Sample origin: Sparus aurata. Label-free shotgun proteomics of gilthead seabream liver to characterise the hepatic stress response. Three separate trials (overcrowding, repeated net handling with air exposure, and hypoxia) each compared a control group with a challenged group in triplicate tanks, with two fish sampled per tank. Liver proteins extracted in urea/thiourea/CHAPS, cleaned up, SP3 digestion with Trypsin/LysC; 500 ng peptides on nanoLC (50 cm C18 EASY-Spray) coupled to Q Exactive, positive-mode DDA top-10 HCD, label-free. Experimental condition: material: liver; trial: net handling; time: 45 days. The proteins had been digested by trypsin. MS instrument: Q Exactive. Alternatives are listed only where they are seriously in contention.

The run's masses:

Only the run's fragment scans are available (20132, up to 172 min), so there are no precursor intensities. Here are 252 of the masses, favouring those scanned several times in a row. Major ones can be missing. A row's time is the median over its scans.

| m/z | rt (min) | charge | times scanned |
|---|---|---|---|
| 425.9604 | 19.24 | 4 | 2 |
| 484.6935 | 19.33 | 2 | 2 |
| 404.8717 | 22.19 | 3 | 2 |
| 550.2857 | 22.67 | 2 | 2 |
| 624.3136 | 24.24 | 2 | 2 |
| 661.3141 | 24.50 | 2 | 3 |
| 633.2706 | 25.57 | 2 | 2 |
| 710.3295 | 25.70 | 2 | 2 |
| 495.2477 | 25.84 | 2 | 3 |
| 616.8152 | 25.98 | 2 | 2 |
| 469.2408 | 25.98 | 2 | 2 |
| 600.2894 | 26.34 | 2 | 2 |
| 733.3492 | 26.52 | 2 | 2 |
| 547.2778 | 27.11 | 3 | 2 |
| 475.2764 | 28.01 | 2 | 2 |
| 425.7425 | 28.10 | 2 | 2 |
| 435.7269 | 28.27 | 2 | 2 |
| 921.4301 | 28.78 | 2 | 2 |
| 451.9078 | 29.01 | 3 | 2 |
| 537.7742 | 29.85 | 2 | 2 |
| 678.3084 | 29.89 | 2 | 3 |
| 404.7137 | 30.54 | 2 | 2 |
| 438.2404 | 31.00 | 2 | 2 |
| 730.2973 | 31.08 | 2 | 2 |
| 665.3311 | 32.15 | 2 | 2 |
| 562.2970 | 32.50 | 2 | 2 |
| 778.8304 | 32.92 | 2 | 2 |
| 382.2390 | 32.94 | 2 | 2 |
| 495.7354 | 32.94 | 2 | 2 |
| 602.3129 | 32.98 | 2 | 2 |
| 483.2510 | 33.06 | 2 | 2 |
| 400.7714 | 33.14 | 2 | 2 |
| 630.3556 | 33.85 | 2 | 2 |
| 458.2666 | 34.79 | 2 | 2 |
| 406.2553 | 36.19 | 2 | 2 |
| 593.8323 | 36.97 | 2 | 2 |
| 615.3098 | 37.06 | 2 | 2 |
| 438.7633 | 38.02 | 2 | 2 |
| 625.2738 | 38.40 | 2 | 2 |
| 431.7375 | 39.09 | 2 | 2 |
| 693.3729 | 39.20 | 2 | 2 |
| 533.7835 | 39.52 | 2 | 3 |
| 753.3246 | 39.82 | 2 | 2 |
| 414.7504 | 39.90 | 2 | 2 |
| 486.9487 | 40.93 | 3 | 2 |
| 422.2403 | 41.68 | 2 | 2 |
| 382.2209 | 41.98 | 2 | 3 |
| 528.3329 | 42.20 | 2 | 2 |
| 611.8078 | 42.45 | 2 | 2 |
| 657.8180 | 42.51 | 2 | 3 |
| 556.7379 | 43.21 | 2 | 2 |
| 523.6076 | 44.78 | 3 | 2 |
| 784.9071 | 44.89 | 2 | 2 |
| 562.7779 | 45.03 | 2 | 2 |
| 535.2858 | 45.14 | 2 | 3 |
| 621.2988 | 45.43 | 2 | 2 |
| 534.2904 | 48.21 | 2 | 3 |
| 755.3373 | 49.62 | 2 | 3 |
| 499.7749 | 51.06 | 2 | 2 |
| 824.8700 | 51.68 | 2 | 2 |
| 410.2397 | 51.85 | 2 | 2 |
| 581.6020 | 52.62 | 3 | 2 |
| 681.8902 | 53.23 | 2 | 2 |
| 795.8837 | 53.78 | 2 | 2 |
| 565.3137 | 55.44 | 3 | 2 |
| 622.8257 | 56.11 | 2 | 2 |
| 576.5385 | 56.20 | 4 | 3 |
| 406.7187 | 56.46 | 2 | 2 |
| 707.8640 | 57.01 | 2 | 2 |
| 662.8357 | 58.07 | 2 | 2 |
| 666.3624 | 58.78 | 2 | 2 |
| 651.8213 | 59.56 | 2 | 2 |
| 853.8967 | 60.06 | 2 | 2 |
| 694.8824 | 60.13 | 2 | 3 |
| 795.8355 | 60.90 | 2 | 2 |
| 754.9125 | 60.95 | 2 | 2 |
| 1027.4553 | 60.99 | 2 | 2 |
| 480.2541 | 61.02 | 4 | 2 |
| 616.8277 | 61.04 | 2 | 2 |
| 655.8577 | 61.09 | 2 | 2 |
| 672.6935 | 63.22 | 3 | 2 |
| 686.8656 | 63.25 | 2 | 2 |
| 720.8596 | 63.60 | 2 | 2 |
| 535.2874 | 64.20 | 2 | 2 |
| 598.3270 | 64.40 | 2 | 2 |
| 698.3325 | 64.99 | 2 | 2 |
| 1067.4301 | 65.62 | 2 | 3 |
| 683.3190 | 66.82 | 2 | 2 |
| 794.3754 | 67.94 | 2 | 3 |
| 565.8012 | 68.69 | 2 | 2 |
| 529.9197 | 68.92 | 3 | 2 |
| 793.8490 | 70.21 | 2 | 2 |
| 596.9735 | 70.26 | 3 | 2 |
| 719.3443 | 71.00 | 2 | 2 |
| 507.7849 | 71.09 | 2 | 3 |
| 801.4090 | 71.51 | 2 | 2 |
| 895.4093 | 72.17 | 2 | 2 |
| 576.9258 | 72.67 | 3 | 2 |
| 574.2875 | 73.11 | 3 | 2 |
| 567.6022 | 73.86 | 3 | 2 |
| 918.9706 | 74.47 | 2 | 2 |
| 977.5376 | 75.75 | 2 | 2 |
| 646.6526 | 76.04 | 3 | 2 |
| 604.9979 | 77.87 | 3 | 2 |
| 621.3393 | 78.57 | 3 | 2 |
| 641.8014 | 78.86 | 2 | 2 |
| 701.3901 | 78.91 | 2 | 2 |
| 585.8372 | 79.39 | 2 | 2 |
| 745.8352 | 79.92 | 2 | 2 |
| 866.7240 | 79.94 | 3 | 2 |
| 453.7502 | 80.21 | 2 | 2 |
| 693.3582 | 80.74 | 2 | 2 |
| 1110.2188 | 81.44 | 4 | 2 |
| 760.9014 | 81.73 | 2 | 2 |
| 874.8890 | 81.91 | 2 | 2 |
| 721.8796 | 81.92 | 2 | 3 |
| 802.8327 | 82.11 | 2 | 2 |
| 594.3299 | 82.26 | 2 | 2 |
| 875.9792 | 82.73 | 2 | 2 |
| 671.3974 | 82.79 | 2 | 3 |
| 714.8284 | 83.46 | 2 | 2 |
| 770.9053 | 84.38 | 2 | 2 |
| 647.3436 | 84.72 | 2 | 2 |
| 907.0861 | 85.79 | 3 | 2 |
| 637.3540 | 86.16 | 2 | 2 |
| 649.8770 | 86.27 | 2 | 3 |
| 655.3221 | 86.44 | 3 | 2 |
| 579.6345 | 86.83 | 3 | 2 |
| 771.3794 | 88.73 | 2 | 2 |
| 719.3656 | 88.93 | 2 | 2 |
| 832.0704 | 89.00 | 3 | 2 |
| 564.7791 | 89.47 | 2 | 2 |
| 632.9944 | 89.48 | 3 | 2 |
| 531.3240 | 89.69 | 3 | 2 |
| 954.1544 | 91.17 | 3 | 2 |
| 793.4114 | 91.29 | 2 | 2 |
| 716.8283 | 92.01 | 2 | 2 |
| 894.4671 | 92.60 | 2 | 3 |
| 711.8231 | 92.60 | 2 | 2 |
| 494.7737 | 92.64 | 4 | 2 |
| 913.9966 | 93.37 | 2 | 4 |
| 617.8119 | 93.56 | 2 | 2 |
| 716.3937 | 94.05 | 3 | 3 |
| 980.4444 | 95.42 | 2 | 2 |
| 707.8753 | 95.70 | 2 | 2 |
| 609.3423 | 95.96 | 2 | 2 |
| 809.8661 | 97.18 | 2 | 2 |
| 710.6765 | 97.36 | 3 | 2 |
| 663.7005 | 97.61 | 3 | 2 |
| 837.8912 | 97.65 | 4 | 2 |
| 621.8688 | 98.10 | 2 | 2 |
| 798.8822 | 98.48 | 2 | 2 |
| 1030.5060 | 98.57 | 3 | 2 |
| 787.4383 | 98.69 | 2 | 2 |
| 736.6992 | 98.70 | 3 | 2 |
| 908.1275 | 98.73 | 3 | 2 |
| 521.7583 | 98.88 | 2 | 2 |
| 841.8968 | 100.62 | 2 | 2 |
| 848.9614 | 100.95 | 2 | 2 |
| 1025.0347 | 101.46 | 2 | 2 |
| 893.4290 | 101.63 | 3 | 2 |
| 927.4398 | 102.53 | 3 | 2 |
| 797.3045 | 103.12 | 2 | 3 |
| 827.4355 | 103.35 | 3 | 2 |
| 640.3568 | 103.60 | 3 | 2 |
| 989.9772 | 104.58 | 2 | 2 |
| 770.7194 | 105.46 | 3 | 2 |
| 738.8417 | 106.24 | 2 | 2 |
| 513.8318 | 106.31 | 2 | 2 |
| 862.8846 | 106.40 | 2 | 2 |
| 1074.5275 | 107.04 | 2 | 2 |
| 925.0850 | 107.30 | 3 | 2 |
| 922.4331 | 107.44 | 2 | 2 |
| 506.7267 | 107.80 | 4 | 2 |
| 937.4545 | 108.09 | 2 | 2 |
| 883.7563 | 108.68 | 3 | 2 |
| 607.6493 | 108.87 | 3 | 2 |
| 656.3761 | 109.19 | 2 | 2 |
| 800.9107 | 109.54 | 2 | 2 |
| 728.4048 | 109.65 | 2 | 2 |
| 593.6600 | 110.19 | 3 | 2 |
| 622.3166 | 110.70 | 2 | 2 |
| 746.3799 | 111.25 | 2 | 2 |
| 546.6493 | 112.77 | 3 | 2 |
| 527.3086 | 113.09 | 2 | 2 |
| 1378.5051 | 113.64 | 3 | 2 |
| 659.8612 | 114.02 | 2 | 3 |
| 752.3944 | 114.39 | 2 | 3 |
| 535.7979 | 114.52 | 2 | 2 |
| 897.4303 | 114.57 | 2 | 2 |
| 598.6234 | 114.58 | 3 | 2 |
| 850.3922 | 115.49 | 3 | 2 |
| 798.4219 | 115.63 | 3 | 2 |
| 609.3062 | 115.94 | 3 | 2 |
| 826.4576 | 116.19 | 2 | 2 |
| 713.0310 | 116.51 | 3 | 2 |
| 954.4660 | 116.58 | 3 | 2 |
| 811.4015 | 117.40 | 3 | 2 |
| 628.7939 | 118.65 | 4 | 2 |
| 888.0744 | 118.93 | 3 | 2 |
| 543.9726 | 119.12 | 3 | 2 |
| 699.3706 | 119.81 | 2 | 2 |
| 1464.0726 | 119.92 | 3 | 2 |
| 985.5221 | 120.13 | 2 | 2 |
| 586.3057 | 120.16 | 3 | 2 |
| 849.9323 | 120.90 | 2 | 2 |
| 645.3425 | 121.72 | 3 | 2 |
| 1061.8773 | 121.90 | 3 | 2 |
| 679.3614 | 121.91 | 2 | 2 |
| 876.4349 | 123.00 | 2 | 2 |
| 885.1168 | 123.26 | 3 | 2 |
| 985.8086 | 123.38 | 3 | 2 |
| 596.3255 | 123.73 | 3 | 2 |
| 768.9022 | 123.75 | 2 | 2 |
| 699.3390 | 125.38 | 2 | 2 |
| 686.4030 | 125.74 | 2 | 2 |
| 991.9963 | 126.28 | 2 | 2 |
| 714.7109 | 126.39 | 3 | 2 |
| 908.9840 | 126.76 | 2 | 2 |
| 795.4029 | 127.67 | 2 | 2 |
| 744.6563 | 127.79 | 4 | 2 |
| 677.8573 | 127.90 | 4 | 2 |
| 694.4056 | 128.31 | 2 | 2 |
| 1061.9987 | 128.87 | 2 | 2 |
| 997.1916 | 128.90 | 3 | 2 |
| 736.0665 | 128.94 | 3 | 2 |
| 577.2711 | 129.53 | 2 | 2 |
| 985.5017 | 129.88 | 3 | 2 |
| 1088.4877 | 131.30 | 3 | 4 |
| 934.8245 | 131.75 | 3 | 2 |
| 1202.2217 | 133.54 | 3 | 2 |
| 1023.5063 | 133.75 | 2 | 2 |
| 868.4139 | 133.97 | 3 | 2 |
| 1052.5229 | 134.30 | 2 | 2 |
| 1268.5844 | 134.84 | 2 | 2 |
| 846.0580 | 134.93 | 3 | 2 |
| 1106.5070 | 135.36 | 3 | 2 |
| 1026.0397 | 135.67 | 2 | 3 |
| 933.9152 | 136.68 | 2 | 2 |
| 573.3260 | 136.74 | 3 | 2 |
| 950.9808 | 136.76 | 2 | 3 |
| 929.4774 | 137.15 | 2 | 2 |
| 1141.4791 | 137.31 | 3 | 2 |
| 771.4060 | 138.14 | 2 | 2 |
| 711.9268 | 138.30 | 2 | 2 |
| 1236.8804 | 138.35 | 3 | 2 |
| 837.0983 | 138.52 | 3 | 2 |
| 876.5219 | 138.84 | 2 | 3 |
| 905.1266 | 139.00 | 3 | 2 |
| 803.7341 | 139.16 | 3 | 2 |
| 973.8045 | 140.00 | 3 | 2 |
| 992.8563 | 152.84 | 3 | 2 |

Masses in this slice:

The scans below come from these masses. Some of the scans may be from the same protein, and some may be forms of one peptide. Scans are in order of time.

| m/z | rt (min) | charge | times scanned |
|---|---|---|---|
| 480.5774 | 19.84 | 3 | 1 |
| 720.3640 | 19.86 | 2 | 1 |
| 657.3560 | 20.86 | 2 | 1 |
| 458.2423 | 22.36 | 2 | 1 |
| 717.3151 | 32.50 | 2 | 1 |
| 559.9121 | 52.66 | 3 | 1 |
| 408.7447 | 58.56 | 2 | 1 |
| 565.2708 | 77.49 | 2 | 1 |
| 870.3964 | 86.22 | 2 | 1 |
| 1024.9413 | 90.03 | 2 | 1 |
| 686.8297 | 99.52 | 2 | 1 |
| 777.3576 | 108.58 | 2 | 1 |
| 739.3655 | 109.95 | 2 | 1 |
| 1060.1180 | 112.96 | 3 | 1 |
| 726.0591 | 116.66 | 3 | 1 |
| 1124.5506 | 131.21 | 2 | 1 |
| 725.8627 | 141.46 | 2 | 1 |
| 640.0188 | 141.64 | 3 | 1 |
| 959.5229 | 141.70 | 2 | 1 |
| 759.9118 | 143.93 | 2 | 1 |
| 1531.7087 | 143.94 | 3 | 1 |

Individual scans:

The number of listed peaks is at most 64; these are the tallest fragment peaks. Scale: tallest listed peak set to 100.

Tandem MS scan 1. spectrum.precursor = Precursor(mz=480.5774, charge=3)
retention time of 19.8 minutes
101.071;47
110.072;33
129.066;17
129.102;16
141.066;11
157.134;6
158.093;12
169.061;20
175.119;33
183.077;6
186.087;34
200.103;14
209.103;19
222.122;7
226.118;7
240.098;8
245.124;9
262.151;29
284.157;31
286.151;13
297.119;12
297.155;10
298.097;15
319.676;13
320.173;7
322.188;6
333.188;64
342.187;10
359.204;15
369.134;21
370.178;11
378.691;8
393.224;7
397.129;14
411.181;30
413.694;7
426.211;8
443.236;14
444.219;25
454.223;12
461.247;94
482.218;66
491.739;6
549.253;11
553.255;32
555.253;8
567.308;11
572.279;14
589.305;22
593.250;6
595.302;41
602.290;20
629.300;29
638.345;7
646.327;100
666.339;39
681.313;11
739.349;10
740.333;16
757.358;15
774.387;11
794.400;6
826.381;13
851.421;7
Peak annotations: 646.33 is y6; 461.25 is y4; 482.22 is b4; 333.19 is y3; 101.07 is imm(Q); 595.30 is b5; 666.34 is b6; 186.09 is QG internal; 175.12 is y1; 110.07 is imm(H); 411.18 is b3; 629.30 is y6-NH3; 262.15 is y2; 444.22 is y4-NH3; 589.31 is y5; 369.13 is C(cam)HA internal; 209.10 is HA internal; 298.10 is C(cam)H internal; 757.36 is y7-NH3; 443.24 is y4-H2O; 572.28 is y5-NH3; 200.10 is AQ internal; 286.15 is y5-H2O^2+; 158.09 is y1-NH3; 454.22 is a4; 567.31 is a5; 774.39 is y7; 245.12 is y2-NH3; 378.69 is y7-H2O^2+; 426.21 is b8^2+; 851.42 is b8; 393.22 is HALA internal; 222.12 is y4-H2O^2+; 638.35 is a6; 794.40 is b7; 322.19 is HAL internal
Candidates, best first:
  IC(cam)HALAQGQQASR (99%)
Protein: DnaJ homolog subfamily C member 3 (dnajc3a, A0A671UUX2)

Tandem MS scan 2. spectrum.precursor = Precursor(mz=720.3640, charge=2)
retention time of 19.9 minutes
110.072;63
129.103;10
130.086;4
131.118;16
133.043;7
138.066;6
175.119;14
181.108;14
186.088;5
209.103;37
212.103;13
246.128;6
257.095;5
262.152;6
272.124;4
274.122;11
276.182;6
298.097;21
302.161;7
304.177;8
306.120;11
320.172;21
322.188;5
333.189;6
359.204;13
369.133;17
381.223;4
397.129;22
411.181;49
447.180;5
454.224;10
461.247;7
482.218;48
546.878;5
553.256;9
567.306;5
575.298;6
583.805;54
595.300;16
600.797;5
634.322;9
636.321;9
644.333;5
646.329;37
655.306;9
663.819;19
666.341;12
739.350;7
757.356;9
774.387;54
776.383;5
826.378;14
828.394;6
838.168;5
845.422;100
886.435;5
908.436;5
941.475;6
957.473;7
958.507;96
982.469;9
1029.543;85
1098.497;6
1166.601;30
Same neutral mass as scan 1, in a different charge state and at about the same time. The peaks in common include scan 1's b5, b6, y1, y2, y3, y4, y6 and y7.
Peak annotations: 845.42 is y8; 958.51 is y9; 1029.54 is y10; 110.07 is imm(H); 774.39 is y7; 583.81 is y11^2+; 411.18 is b3; 482.22 is b4; 209.10 is HA internal; 646.33 is y6; 1166.60 is y11; 298.10 is C(cam)H internal; 663.82 is y12^2+; 369.13 is C(cam)HA internal; 595.30 is b5; 181.11 is HA-CO internal; 175.12 is y1; 666.34 is b6; 274.12 is b2; 454.22 is a4; 757.36 is y7-NH3; 655.31 is y12-NH3^2+; 461.25 is y4; 133.04 is imm(C(cam)); 246.13 is a2; 333.19 is y3; 941.48 is y9-NH3; 575.30 is y11-NH3^2+; 262.15 is y2; 828.39 is y8-NH3; 567.31 is a5; 186.09 is QG internal; 322.19 is HAL internal; 776.38 is b7-H2O
Candidates, best first:
  IC(cam)HALAQGQQASR (99%)
Protein: DnaJ homolog subfamily C member 3 (dnajc3a, A0A671UUX2)

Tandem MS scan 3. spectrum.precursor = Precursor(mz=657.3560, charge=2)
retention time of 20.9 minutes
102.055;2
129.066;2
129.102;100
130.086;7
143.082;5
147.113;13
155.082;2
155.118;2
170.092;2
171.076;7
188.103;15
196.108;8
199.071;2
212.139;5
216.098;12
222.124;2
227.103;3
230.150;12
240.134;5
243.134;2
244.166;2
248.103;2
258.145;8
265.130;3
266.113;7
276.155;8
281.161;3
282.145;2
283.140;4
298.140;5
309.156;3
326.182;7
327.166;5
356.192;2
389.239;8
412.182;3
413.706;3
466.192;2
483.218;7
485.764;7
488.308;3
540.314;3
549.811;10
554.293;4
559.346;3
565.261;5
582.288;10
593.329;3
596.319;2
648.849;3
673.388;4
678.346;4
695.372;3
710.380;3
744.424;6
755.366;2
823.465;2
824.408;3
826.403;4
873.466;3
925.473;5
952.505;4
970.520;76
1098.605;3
Peak annotations: 129.10 is y1-H2O; 970.52 is y9; 188.10 is a2; 147.11 is y1; 230.15 is TK internal; 216.10 is b2; 582.29 is PEANAV internal; 549.81 is y10^2+; 389.24 is y3; 258.15 is y2-H2O; 276.16 is y2; 326.18 is b3-H2O; 483.22 is PEANA internal; 485.76 is y9^2+; 130.09 is y1-NH3; 744.42 is y7; 327.17 is b3-NH3; 212.14 is TK-H2O internal; 925.47 is b9; 298.14 is PEA internal; 826.40 is b8; 952.51 is y9-H2O; 673.39 is y6; 1098.61 is y10; 648.85 is precursor-NH3^2+; 488.31 is y4; 873.47 is y8; 227.10 is PE internal; 559.35 is y5; 413.71 is b8^2+; 412.18 is PEAN internal; 356.19 is ANAV internal; 102.06 is imm(E); 755.37 is b7; 199.07 is b2-NH3; 243.13 is LE internal
Candidates, best first:
  NTKPEANAVLEK (99%)
Protein: Chloride intracellular channel protein (CLIC5, A0A671UMQ0)

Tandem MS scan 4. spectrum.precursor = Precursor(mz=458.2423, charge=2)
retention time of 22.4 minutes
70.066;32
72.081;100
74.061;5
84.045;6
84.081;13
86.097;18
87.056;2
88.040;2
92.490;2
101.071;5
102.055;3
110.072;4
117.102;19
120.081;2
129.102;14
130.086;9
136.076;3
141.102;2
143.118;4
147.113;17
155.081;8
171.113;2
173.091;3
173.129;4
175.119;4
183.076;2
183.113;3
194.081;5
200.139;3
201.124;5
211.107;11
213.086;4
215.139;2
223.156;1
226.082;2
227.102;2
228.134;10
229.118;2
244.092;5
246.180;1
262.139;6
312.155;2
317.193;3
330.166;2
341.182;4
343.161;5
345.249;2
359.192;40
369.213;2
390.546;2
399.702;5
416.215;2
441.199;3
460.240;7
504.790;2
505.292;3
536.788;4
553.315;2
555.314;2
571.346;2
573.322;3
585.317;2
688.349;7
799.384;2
Peak annotations: 72.08 is imm(V); 359.19 is y3; 70.07 is imm(P); 86.10 is imm(L/I); 147.11 is y1; 129.10 is y1-H2O; 84.08 is imm(K-NH3); 211.11 is b2-NH3; 228.13 is b2; 130.09 is y1-NH3; 460.24 is y4; 688.35 is y6; 262.14 is y2; 84.05 is imm(Q-NH3); 201.12 is DL-CO internal; 343.16 is b3; 74.06 is imm(T); 399.70 is y7-H2O^2+; 101.07 is imm(Q); 244.09 is QD internal; 213.09 is PD internal; 341.18 is y3-H2O; 573.32 is y5; 200.14 is a2; 229.12 is DL internal; 330.17 is DLT internal; 312.16 is DLT-H2O internal; 799.38 is y7-NH3; 555.31 is y5-H2O; 215.14 is LT internal; 88.04 is imm(D)
Candidates, best first:
  VQDLTPDK (99%)
Protein: Aspartate--tRNA ligase, cytoplasmic (DARS1, A0A671XKG4)

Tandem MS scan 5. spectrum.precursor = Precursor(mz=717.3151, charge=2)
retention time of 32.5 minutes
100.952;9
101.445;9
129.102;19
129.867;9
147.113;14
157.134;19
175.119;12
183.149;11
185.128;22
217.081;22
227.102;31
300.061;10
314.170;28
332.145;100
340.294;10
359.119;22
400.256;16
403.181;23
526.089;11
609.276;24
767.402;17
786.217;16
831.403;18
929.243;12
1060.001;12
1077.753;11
Peak annotations: none
Candidates, best first: no peptide assigned

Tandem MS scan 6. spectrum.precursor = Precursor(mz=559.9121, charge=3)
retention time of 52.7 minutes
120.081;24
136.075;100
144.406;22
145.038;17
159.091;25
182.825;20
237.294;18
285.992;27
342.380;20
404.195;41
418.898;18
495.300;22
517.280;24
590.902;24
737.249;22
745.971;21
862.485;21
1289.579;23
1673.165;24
Peak annotations: 136.08 is imm(Y); 404.20 is y3; 120.08 is imm(F); 517.28 is y4
Candidates, best first:
  YPEDHFNEEIPC(cam)K (60%)
Protein: Arachidonate 12-lipoxygenase, 12R-type-like (LOC115592157, A0A671WZH0), if the peptide is right

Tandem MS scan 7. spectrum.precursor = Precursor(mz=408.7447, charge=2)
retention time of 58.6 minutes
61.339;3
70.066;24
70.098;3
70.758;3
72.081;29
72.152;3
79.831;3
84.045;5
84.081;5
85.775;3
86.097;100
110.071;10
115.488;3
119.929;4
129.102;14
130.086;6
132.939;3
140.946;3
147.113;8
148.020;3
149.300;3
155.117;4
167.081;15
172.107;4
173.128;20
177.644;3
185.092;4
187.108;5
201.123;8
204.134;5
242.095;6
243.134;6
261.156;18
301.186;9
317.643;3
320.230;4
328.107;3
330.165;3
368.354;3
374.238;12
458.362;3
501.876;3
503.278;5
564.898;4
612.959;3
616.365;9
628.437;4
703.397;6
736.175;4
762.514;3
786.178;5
Peak annotations: 86.10 is imm(L/I); 173.13 is a2; 261.16 is y3; 129.10 is y1-H2O; 374.24 is y4; 616.37 is y6; 201.12 is b2; 147.11 is y1; 243.13 is LE internal; 130.09 is y1-NH3; 703.40 is y7; 84.05 is imm(E-H2O); 503.28 is y5; 84.08 is imm(K-NH3); 204.13 is y2; 187.11 is y2-NH3; 330.17 is SLE internal
Candidates, best first:
  LSLELGGK (95%)
Protein: 2-aminomuconic semialdehyde dehydrogenase (ALDH8A1, A0A671W9X5)

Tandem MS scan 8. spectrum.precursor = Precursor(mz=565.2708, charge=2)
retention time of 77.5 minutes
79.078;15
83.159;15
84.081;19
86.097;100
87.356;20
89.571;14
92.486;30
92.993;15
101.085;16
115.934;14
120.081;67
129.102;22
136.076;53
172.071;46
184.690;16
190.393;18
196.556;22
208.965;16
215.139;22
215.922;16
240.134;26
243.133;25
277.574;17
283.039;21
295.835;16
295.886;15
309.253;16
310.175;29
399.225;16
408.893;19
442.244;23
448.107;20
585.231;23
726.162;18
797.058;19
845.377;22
Peak annotations: 86.10 is imm(L/I); 120.08 is imm(F); 136.08 is imm(Y); 172.07 is b2; 310.18 is y2; 585.23 is y4; 845.38 is y6; 129.10 is y1-H2O; 84.08 is imm(K-NH3)
Candidates, best first:
  GNIFLC(cam)DYK (99%)
Protein: Arachidonate 12-lipoxygenase, 12R-type-like (LOC115592157, A0A671WZH0)

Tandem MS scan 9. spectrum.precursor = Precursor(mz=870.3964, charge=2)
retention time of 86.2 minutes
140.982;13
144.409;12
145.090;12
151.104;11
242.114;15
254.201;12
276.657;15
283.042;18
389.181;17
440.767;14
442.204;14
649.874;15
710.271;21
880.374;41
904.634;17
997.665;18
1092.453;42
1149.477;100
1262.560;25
Peak annotations: 1149.48 is y10; 1092.45 is y9; 880.37 is y7; 1262.56 is y11; 710.27 is y5; 389.18 is b4-H2O; 242.11 is b3-H2O
Candidates, best first:
  STAFAIGPDGLC(cam)C(cam)QSR (90%)
Protein: ATP-dependent RNA helicase (DDX1, A0A671WIC3)

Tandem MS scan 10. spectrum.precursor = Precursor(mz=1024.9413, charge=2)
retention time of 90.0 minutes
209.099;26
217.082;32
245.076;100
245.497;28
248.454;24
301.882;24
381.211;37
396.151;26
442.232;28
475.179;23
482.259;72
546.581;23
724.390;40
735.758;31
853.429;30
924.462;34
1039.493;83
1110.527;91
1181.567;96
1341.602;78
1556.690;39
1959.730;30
Peak annotations: 245.08 is b2; 1181.57 is y11; 1110.53 is y10; 1039.49 is y9; 1341.60 is y12; 482.26 is y4; 724.39 is y6; 1556.69 is y14; 381.21 is y3; 924.46 is y8; 217.08 is a2; 853.43 is y7; 475.18 is b4-H2O
Candidates, best first:
  DEFTNTC(cam)AADAEIETAYK (99%)
Protein: Chloride intracellular channel protein (CLIC5, A0A671UMQ0)

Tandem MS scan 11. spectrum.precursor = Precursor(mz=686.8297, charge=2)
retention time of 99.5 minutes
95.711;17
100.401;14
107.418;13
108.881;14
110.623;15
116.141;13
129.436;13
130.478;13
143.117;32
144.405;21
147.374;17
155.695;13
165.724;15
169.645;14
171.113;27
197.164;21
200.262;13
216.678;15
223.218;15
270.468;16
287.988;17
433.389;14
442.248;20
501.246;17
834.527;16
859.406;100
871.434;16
Peak annotations: 859.41 is y6; 143.12 is a2; 171.11 is b2; 501.25 is y3
Candidates, best first:
  GLEDVPNFYYR (90%)
Protein: Arachidonate 12-lipoxygenase, 12R-type-like (LOC115592157, A0A671WZH0)

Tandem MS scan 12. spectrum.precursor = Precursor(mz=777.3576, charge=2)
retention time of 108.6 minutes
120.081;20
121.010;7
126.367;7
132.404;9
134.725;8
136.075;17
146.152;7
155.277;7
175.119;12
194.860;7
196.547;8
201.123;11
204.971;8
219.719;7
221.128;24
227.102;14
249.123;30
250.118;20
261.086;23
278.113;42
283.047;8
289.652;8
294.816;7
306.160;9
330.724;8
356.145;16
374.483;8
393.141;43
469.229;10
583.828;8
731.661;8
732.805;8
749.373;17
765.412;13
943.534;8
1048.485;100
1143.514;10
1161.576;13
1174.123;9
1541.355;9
Peak annotations: 1048.49 is y9; 393.14 is b3; 278.11 is b2; 261.09 is b2-NH3; 250.12 is a2; 749.37 is y6; 136.08 is imm(Y); 1161.58 is y10; 175.12 is y1
Candidates, best first:
  NYDIPSDMTGVWR (90%)
Protein: Chloride intracellular channel protein (CLIC5, A0A671UMQ0)

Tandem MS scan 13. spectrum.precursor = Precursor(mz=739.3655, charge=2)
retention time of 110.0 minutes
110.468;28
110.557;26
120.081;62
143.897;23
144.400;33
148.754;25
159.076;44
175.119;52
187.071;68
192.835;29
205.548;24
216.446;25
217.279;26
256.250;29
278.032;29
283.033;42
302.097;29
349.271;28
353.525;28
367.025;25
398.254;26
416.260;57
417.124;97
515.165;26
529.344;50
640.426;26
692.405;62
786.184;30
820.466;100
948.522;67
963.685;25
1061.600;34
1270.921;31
Peak annotations: 820.47 is y6; 417.12 is b4; 187.07 is b2; 948.52 is y7; 692.41 is y5; 416.26 is y3; 175.12 is y1; 529.34 is y4; 159.08 is a2; 1061.60 is y8; 302.10 is b3
Candidates, best first:
  DADDIQQYLLQR (99%)
Protein: Aminopeptidase (NPEPPS, A0A671TTU8)

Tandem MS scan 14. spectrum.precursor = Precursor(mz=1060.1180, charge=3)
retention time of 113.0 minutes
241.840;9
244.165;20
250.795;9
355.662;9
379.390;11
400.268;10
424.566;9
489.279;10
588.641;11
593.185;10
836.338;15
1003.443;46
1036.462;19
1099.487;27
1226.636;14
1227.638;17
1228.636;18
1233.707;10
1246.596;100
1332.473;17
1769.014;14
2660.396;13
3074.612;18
Peak annotations: 1246.60 is y11; 244.17 is y2; 1036.46 is y9; 1332.47 is b12; 836.34 is y7
Candidates, best first:
  FC(cam)ASGPHNGEDC(cam)PSWMVPISIC(cam)TSEDPK (60%)
Protein: Aminopeptidase (NPEPPS, A0A671TTU8), if the peptide is right

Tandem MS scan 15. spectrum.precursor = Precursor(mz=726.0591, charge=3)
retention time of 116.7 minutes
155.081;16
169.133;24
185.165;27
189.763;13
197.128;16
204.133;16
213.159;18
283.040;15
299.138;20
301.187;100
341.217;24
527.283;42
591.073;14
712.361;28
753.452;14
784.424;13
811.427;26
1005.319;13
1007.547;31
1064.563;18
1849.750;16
Peak annotations: 301.19 is y3; 527.28 is y5; 1007.55 is y10; 712.36 is y7; 185.17 is a2; 811.43 is y8; 169.13 is PV-CO internal; 341.22 is b3; 213.16 is b2; 1064.56 is y11; 197.13 is PV internal; 155.08 is GP internal; 204.13 is y2; 753.45 is b6
Candidates, best first:
  LVQWIIAQC(cam)GPVVGQPEPGK (99%)
Protein: Transgelin (TAGLN, A0A671X4V3)

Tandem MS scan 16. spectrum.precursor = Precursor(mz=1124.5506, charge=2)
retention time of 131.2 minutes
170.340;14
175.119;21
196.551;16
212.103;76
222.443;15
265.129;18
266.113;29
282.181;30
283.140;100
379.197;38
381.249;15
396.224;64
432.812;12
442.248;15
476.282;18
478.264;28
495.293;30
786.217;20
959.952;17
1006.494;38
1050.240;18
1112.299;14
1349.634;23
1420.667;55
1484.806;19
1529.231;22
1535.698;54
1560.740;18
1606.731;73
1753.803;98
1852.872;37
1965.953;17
Peak annotations: 283.14 is b3; 1753.80 is y15; 212.10 is b2; 1606.73 is y14; 396.22 is b4; 1420.67 is y12; 1535.70 is y13; 379.20 is b4-NH3; 1006.49 is y8; 1852.87 is y16; 282.18 is PAL internal; 495.29 is b5; 266.11 is b3-NH3; 478.26 is b5-NH3; 1349.63 is y11; 175.12 is y1; 476.28 is y4; 265.13 is b3-H2O; 1965.95 is y17; 381.25 is PALV internal
Candidates, best first:
  NPALVFADADLDQC(cam)IETTVR (99%)
Protein: 2-aminomuconic semialdehyde dehydrogenase (ALDH8A1, A0A671W9X5)

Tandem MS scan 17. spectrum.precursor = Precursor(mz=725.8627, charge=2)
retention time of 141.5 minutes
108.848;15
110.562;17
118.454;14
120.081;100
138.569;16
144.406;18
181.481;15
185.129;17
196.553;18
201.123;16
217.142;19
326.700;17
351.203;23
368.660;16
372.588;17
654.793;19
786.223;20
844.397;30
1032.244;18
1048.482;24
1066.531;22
Peak annotations: 120.08 is imm(F); 844.40 is y7; 1048.48 is y9; 351.20 is y3; 185.13 is b2
Candidates, best first:
  LAFAGFC(cam)GYLFGK (90%)
Protein: OCIA domain-containing protein 1 (ociad1, A0A671YHS1)

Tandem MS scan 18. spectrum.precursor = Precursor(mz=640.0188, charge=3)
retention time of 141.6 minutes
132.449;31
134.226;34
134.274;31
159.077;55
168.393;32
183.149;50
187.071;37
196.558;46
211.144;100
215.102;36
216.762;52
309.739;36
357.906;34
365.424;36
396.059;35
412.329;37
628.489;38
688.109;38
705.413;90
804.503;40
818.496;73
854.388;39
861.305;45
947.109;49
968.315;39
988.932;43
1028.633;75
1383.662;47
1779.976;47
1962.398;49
Peak annotations: 705.41 is y7; 1028.63 is y10; 818.50 is y8; 159.08 is a2; 187.07 is b2
Candidates, best first:
  DATSTVDSLPLITGSIISK (60%)
Protein: Thymidine phosphorylase (TYMP, A0A671W724), if the peptide is right

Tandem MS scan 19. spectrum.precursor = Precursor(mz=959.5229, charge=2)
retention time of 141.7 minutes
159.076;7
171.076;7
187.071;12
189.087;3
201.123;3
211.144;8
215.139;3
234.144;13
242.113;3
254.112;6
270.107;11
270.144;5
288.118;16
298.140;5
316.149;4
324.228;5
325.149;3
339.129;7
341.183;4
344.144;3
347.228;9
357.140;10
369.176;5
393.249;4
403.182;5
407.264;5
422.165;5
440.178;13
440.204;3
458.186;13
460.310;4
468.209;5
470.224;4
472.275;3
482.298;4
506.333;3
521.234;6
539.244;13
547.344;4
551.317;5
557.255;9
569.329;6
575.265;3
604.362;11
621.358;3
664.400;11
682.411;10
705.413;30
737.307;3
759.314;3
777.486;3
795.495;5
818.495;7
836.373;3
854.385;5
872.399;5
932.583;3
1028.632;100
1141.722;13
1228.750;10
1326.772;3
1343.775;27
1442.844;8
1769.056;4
Peak annotations: 1028.63 is y10; 705.41 is y7; 1343.78 is y13; 288.12 is b3; 234.14 is y2; 458.19 is b5-H2O; 1141.72 is y11; 187.07 is b2; 270.11 is b3-H2O; 604.36 is y6; 1228.75 is y12; 357.14 is b4-H2O; 557.26 is b6-H2O; 347.23 is y3; 211.14 is LP internal; 1442.84 is y14; 818.50 is y8; 171.08 is TS-H2O internal; 159.08 is a2; 569.33 is PLITGS internal; 298.14 is TVD-H2O internal; 324.23 is LPL internal; 403.18 is STVD internal; 872.40 is b9-H2O; 460.31 is y4; 547.34 is y5; 316.15 is TVD internal; 482.30 is PLITG internal; 575.27 is b6; 759.31 is b8-H2O; 189.09 is TS internal; 215.14 is IT internal; 201.12 is TV internal
Candidates, best first:
  DATSTVDSLPLITGSIISK (99%)
Protein: Thymidine phosphorylase (TYMP, A0A671W724)

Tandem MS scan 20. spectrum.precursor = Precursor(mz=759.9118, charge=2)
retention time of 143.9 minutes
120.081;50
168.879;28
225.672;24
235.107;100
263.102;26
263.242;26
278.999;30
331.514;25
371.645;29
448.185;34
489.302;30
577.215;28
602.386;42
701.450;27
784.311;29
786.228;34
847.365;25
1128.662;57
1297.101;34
Peak annotations: 235.11 is a2; 1128.66 is y11; 120.08 is imm(F); 602.39 is y6; 448.19 is b4; 489.30 is y5; 701.45 is y7; 263.10 is b2
Candidates, best first:
  DFQGELQVLSAAIK (99%)
Protein: Arachidonate 12-lipoxygenase, 12R-type-like (LOC115592157, A0A671WZH0)

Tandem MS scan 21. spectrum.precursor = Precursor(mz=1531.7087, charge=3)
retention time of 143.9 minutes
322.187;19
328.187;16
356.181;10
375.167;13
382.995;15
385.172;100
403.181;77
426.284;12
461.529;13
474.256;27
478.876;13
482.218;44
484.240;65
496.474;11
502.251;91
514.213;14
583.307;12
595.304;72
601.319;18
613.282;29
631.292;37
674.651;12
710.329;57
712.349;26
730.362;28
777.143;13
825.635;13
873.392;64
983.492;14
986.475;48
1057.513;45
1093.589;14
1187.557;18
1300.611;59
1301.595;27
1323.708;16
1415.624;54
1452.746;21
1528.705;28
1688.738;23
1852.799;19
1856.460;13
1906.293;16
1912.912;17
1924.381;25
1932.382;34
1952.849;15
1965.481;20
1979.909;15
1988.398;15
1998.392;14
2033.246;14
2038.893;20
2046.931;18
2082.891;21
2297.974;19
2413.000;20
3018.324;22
Peak annotations: 385.17 is b4-H2O; 502.25 is b5; 403.18 is b4; 595.30 is y4; 484.24 is b5-H2O; 873.39 is y6; 710.33 is y5; 1415.62 is y11; 986.48 is y7; 1057.51 is y8; 482.22 is y3; 730.36 is b7; 1528.71 is y12; 474.26 is a5; 712.35 is b7-H2O; 1688.74 is y13; 322.19 is y2; 2046.93 is b36-H2O^2+; 601.32 is b6; 328.19 is VVE internal; 375.17 is PYN internal; 583.31 is b6-H2O
Candidates, best first:
  VSDTVVEPYNATLSVHQLLEN(deam)TDETFC(cam)IDNEALYDIC(cam)FR via the M+1 peak (40%)
  VSDTVVEPYN(deam)ATLSVHQLLENTDETFC(cam)IDNEALYDIC(cam)FR via the M+1 peak (35%)
  VSDTVVEPYNATLSVHQ(deam)LLENTDETFC(cam)IDNEALYDIC(cam)FR via the M+1 peak (10%)
Protein: a variant or close relative of Tubulin beta chain (A0A671YHJ9)

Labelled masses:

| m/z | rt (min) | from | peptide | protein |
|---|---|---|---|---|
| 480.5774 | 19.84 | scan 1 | IC(cam)HALAQGQQASR | dnajc3a |
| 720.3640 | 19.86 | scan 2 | IC(cam)HALAQGQQASR | dnajc3a |
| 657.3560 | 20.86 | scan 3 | NTKPEANAVLEK | CLIC5 |
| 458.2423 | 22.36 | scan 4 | VQDLTPDK | DARS1 |
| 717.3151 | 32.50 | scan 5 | no label | - |
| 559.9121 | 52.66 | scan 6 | YPEDHFNEEIPC(cam)K (uncertain) | Arachidonate 12-lipoxygenase, 12R-type-like (A0A671WZH0), if the peptide is right |
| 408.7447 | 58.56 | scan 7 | LSLELGGK | ALDH8A1 |
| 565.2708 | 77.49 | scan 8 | GNIFLC(cam)DYK | Arachidonate 12-lipoxygenase, 12R-type-like (A0A671WZH0) |
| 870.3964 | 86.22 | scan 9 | STAFAIGPDGLC(cam)C(cam)QSR | DDX1 |
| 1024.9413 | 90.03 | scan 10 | DEFTNTC(cam)AADAEIETAYK | CLIC5 |
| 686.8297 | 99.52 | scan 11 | GLEDVPNFYYR | Arachidonate 12-lipoxygenase, 12R-type-like (A0A671WZH0) |
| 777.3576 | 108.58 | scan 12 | NYDIPSDMTGVWR | CLIC5 |
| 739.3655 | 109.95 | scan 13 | DADDIQQYLLQR | NPEPPS |
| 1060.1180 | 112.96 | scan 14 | FC(cam)ASGPHNGEDC(cam)PSWMVPISIC(cam)TSEDPK (uncertain) | NPEPPS, if the peptide is right |
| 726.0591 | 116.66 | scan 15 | LVQWIIAQC(cam)GPVVGQPEPGK | TAGLN |
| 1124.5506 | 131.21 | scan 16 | NPALVFADADLDQC(cam)IETTVR | ALDH8A1 |
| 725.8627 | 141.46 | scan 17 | LAFAGFC(cam)GYLFGK | ociad1 |
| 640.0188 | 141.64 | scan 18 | DATSTVDSLPLITGSIISK (uncertain) | TYMP, if the peptide is right |
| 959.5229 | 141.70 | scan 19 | DATSTVDSLPLITGSIISK | TYMP |
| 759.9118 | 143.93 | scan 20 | DFQGELQVLSAAIK | Arachidonate 12-lipoxygenase, 12R-type-like (A0A671WZH0) |
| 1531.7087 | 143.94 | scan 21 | VSDTVVEPYNATLSVHQLLEN(deam)TDETFC(cam)IDNEALYDIC(cam)FR via the M+1 peak (uncertain) | a variant or close relative of Tubulin beta chain (A0A671YHJ9) |

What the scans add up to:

- Scans 3, 10 and 12: 3 peptides of Chloride intracellular channel protein (CLIC5, A0A671UMQ0). These scans cover residues 313-324, 389-401 and 410-427 of its 435 residues.
- Scans 7 and 16: 2 peptides of 2-aminomuconic semialdehyde dehydrogenase (ALDH8A1, A0A671W9X5). These scans cover residues 251-278 of its 488 residues.
- Scans 8, 11 and 20: 3 peptides of Arachidonate 12-lipoxygenase, 12R-type-like (LOC115592157, A0A671WZH0). These scans cover residues 280-288, 458-468 and 633-646 of its 670 residues. Scan 6 may belong here too.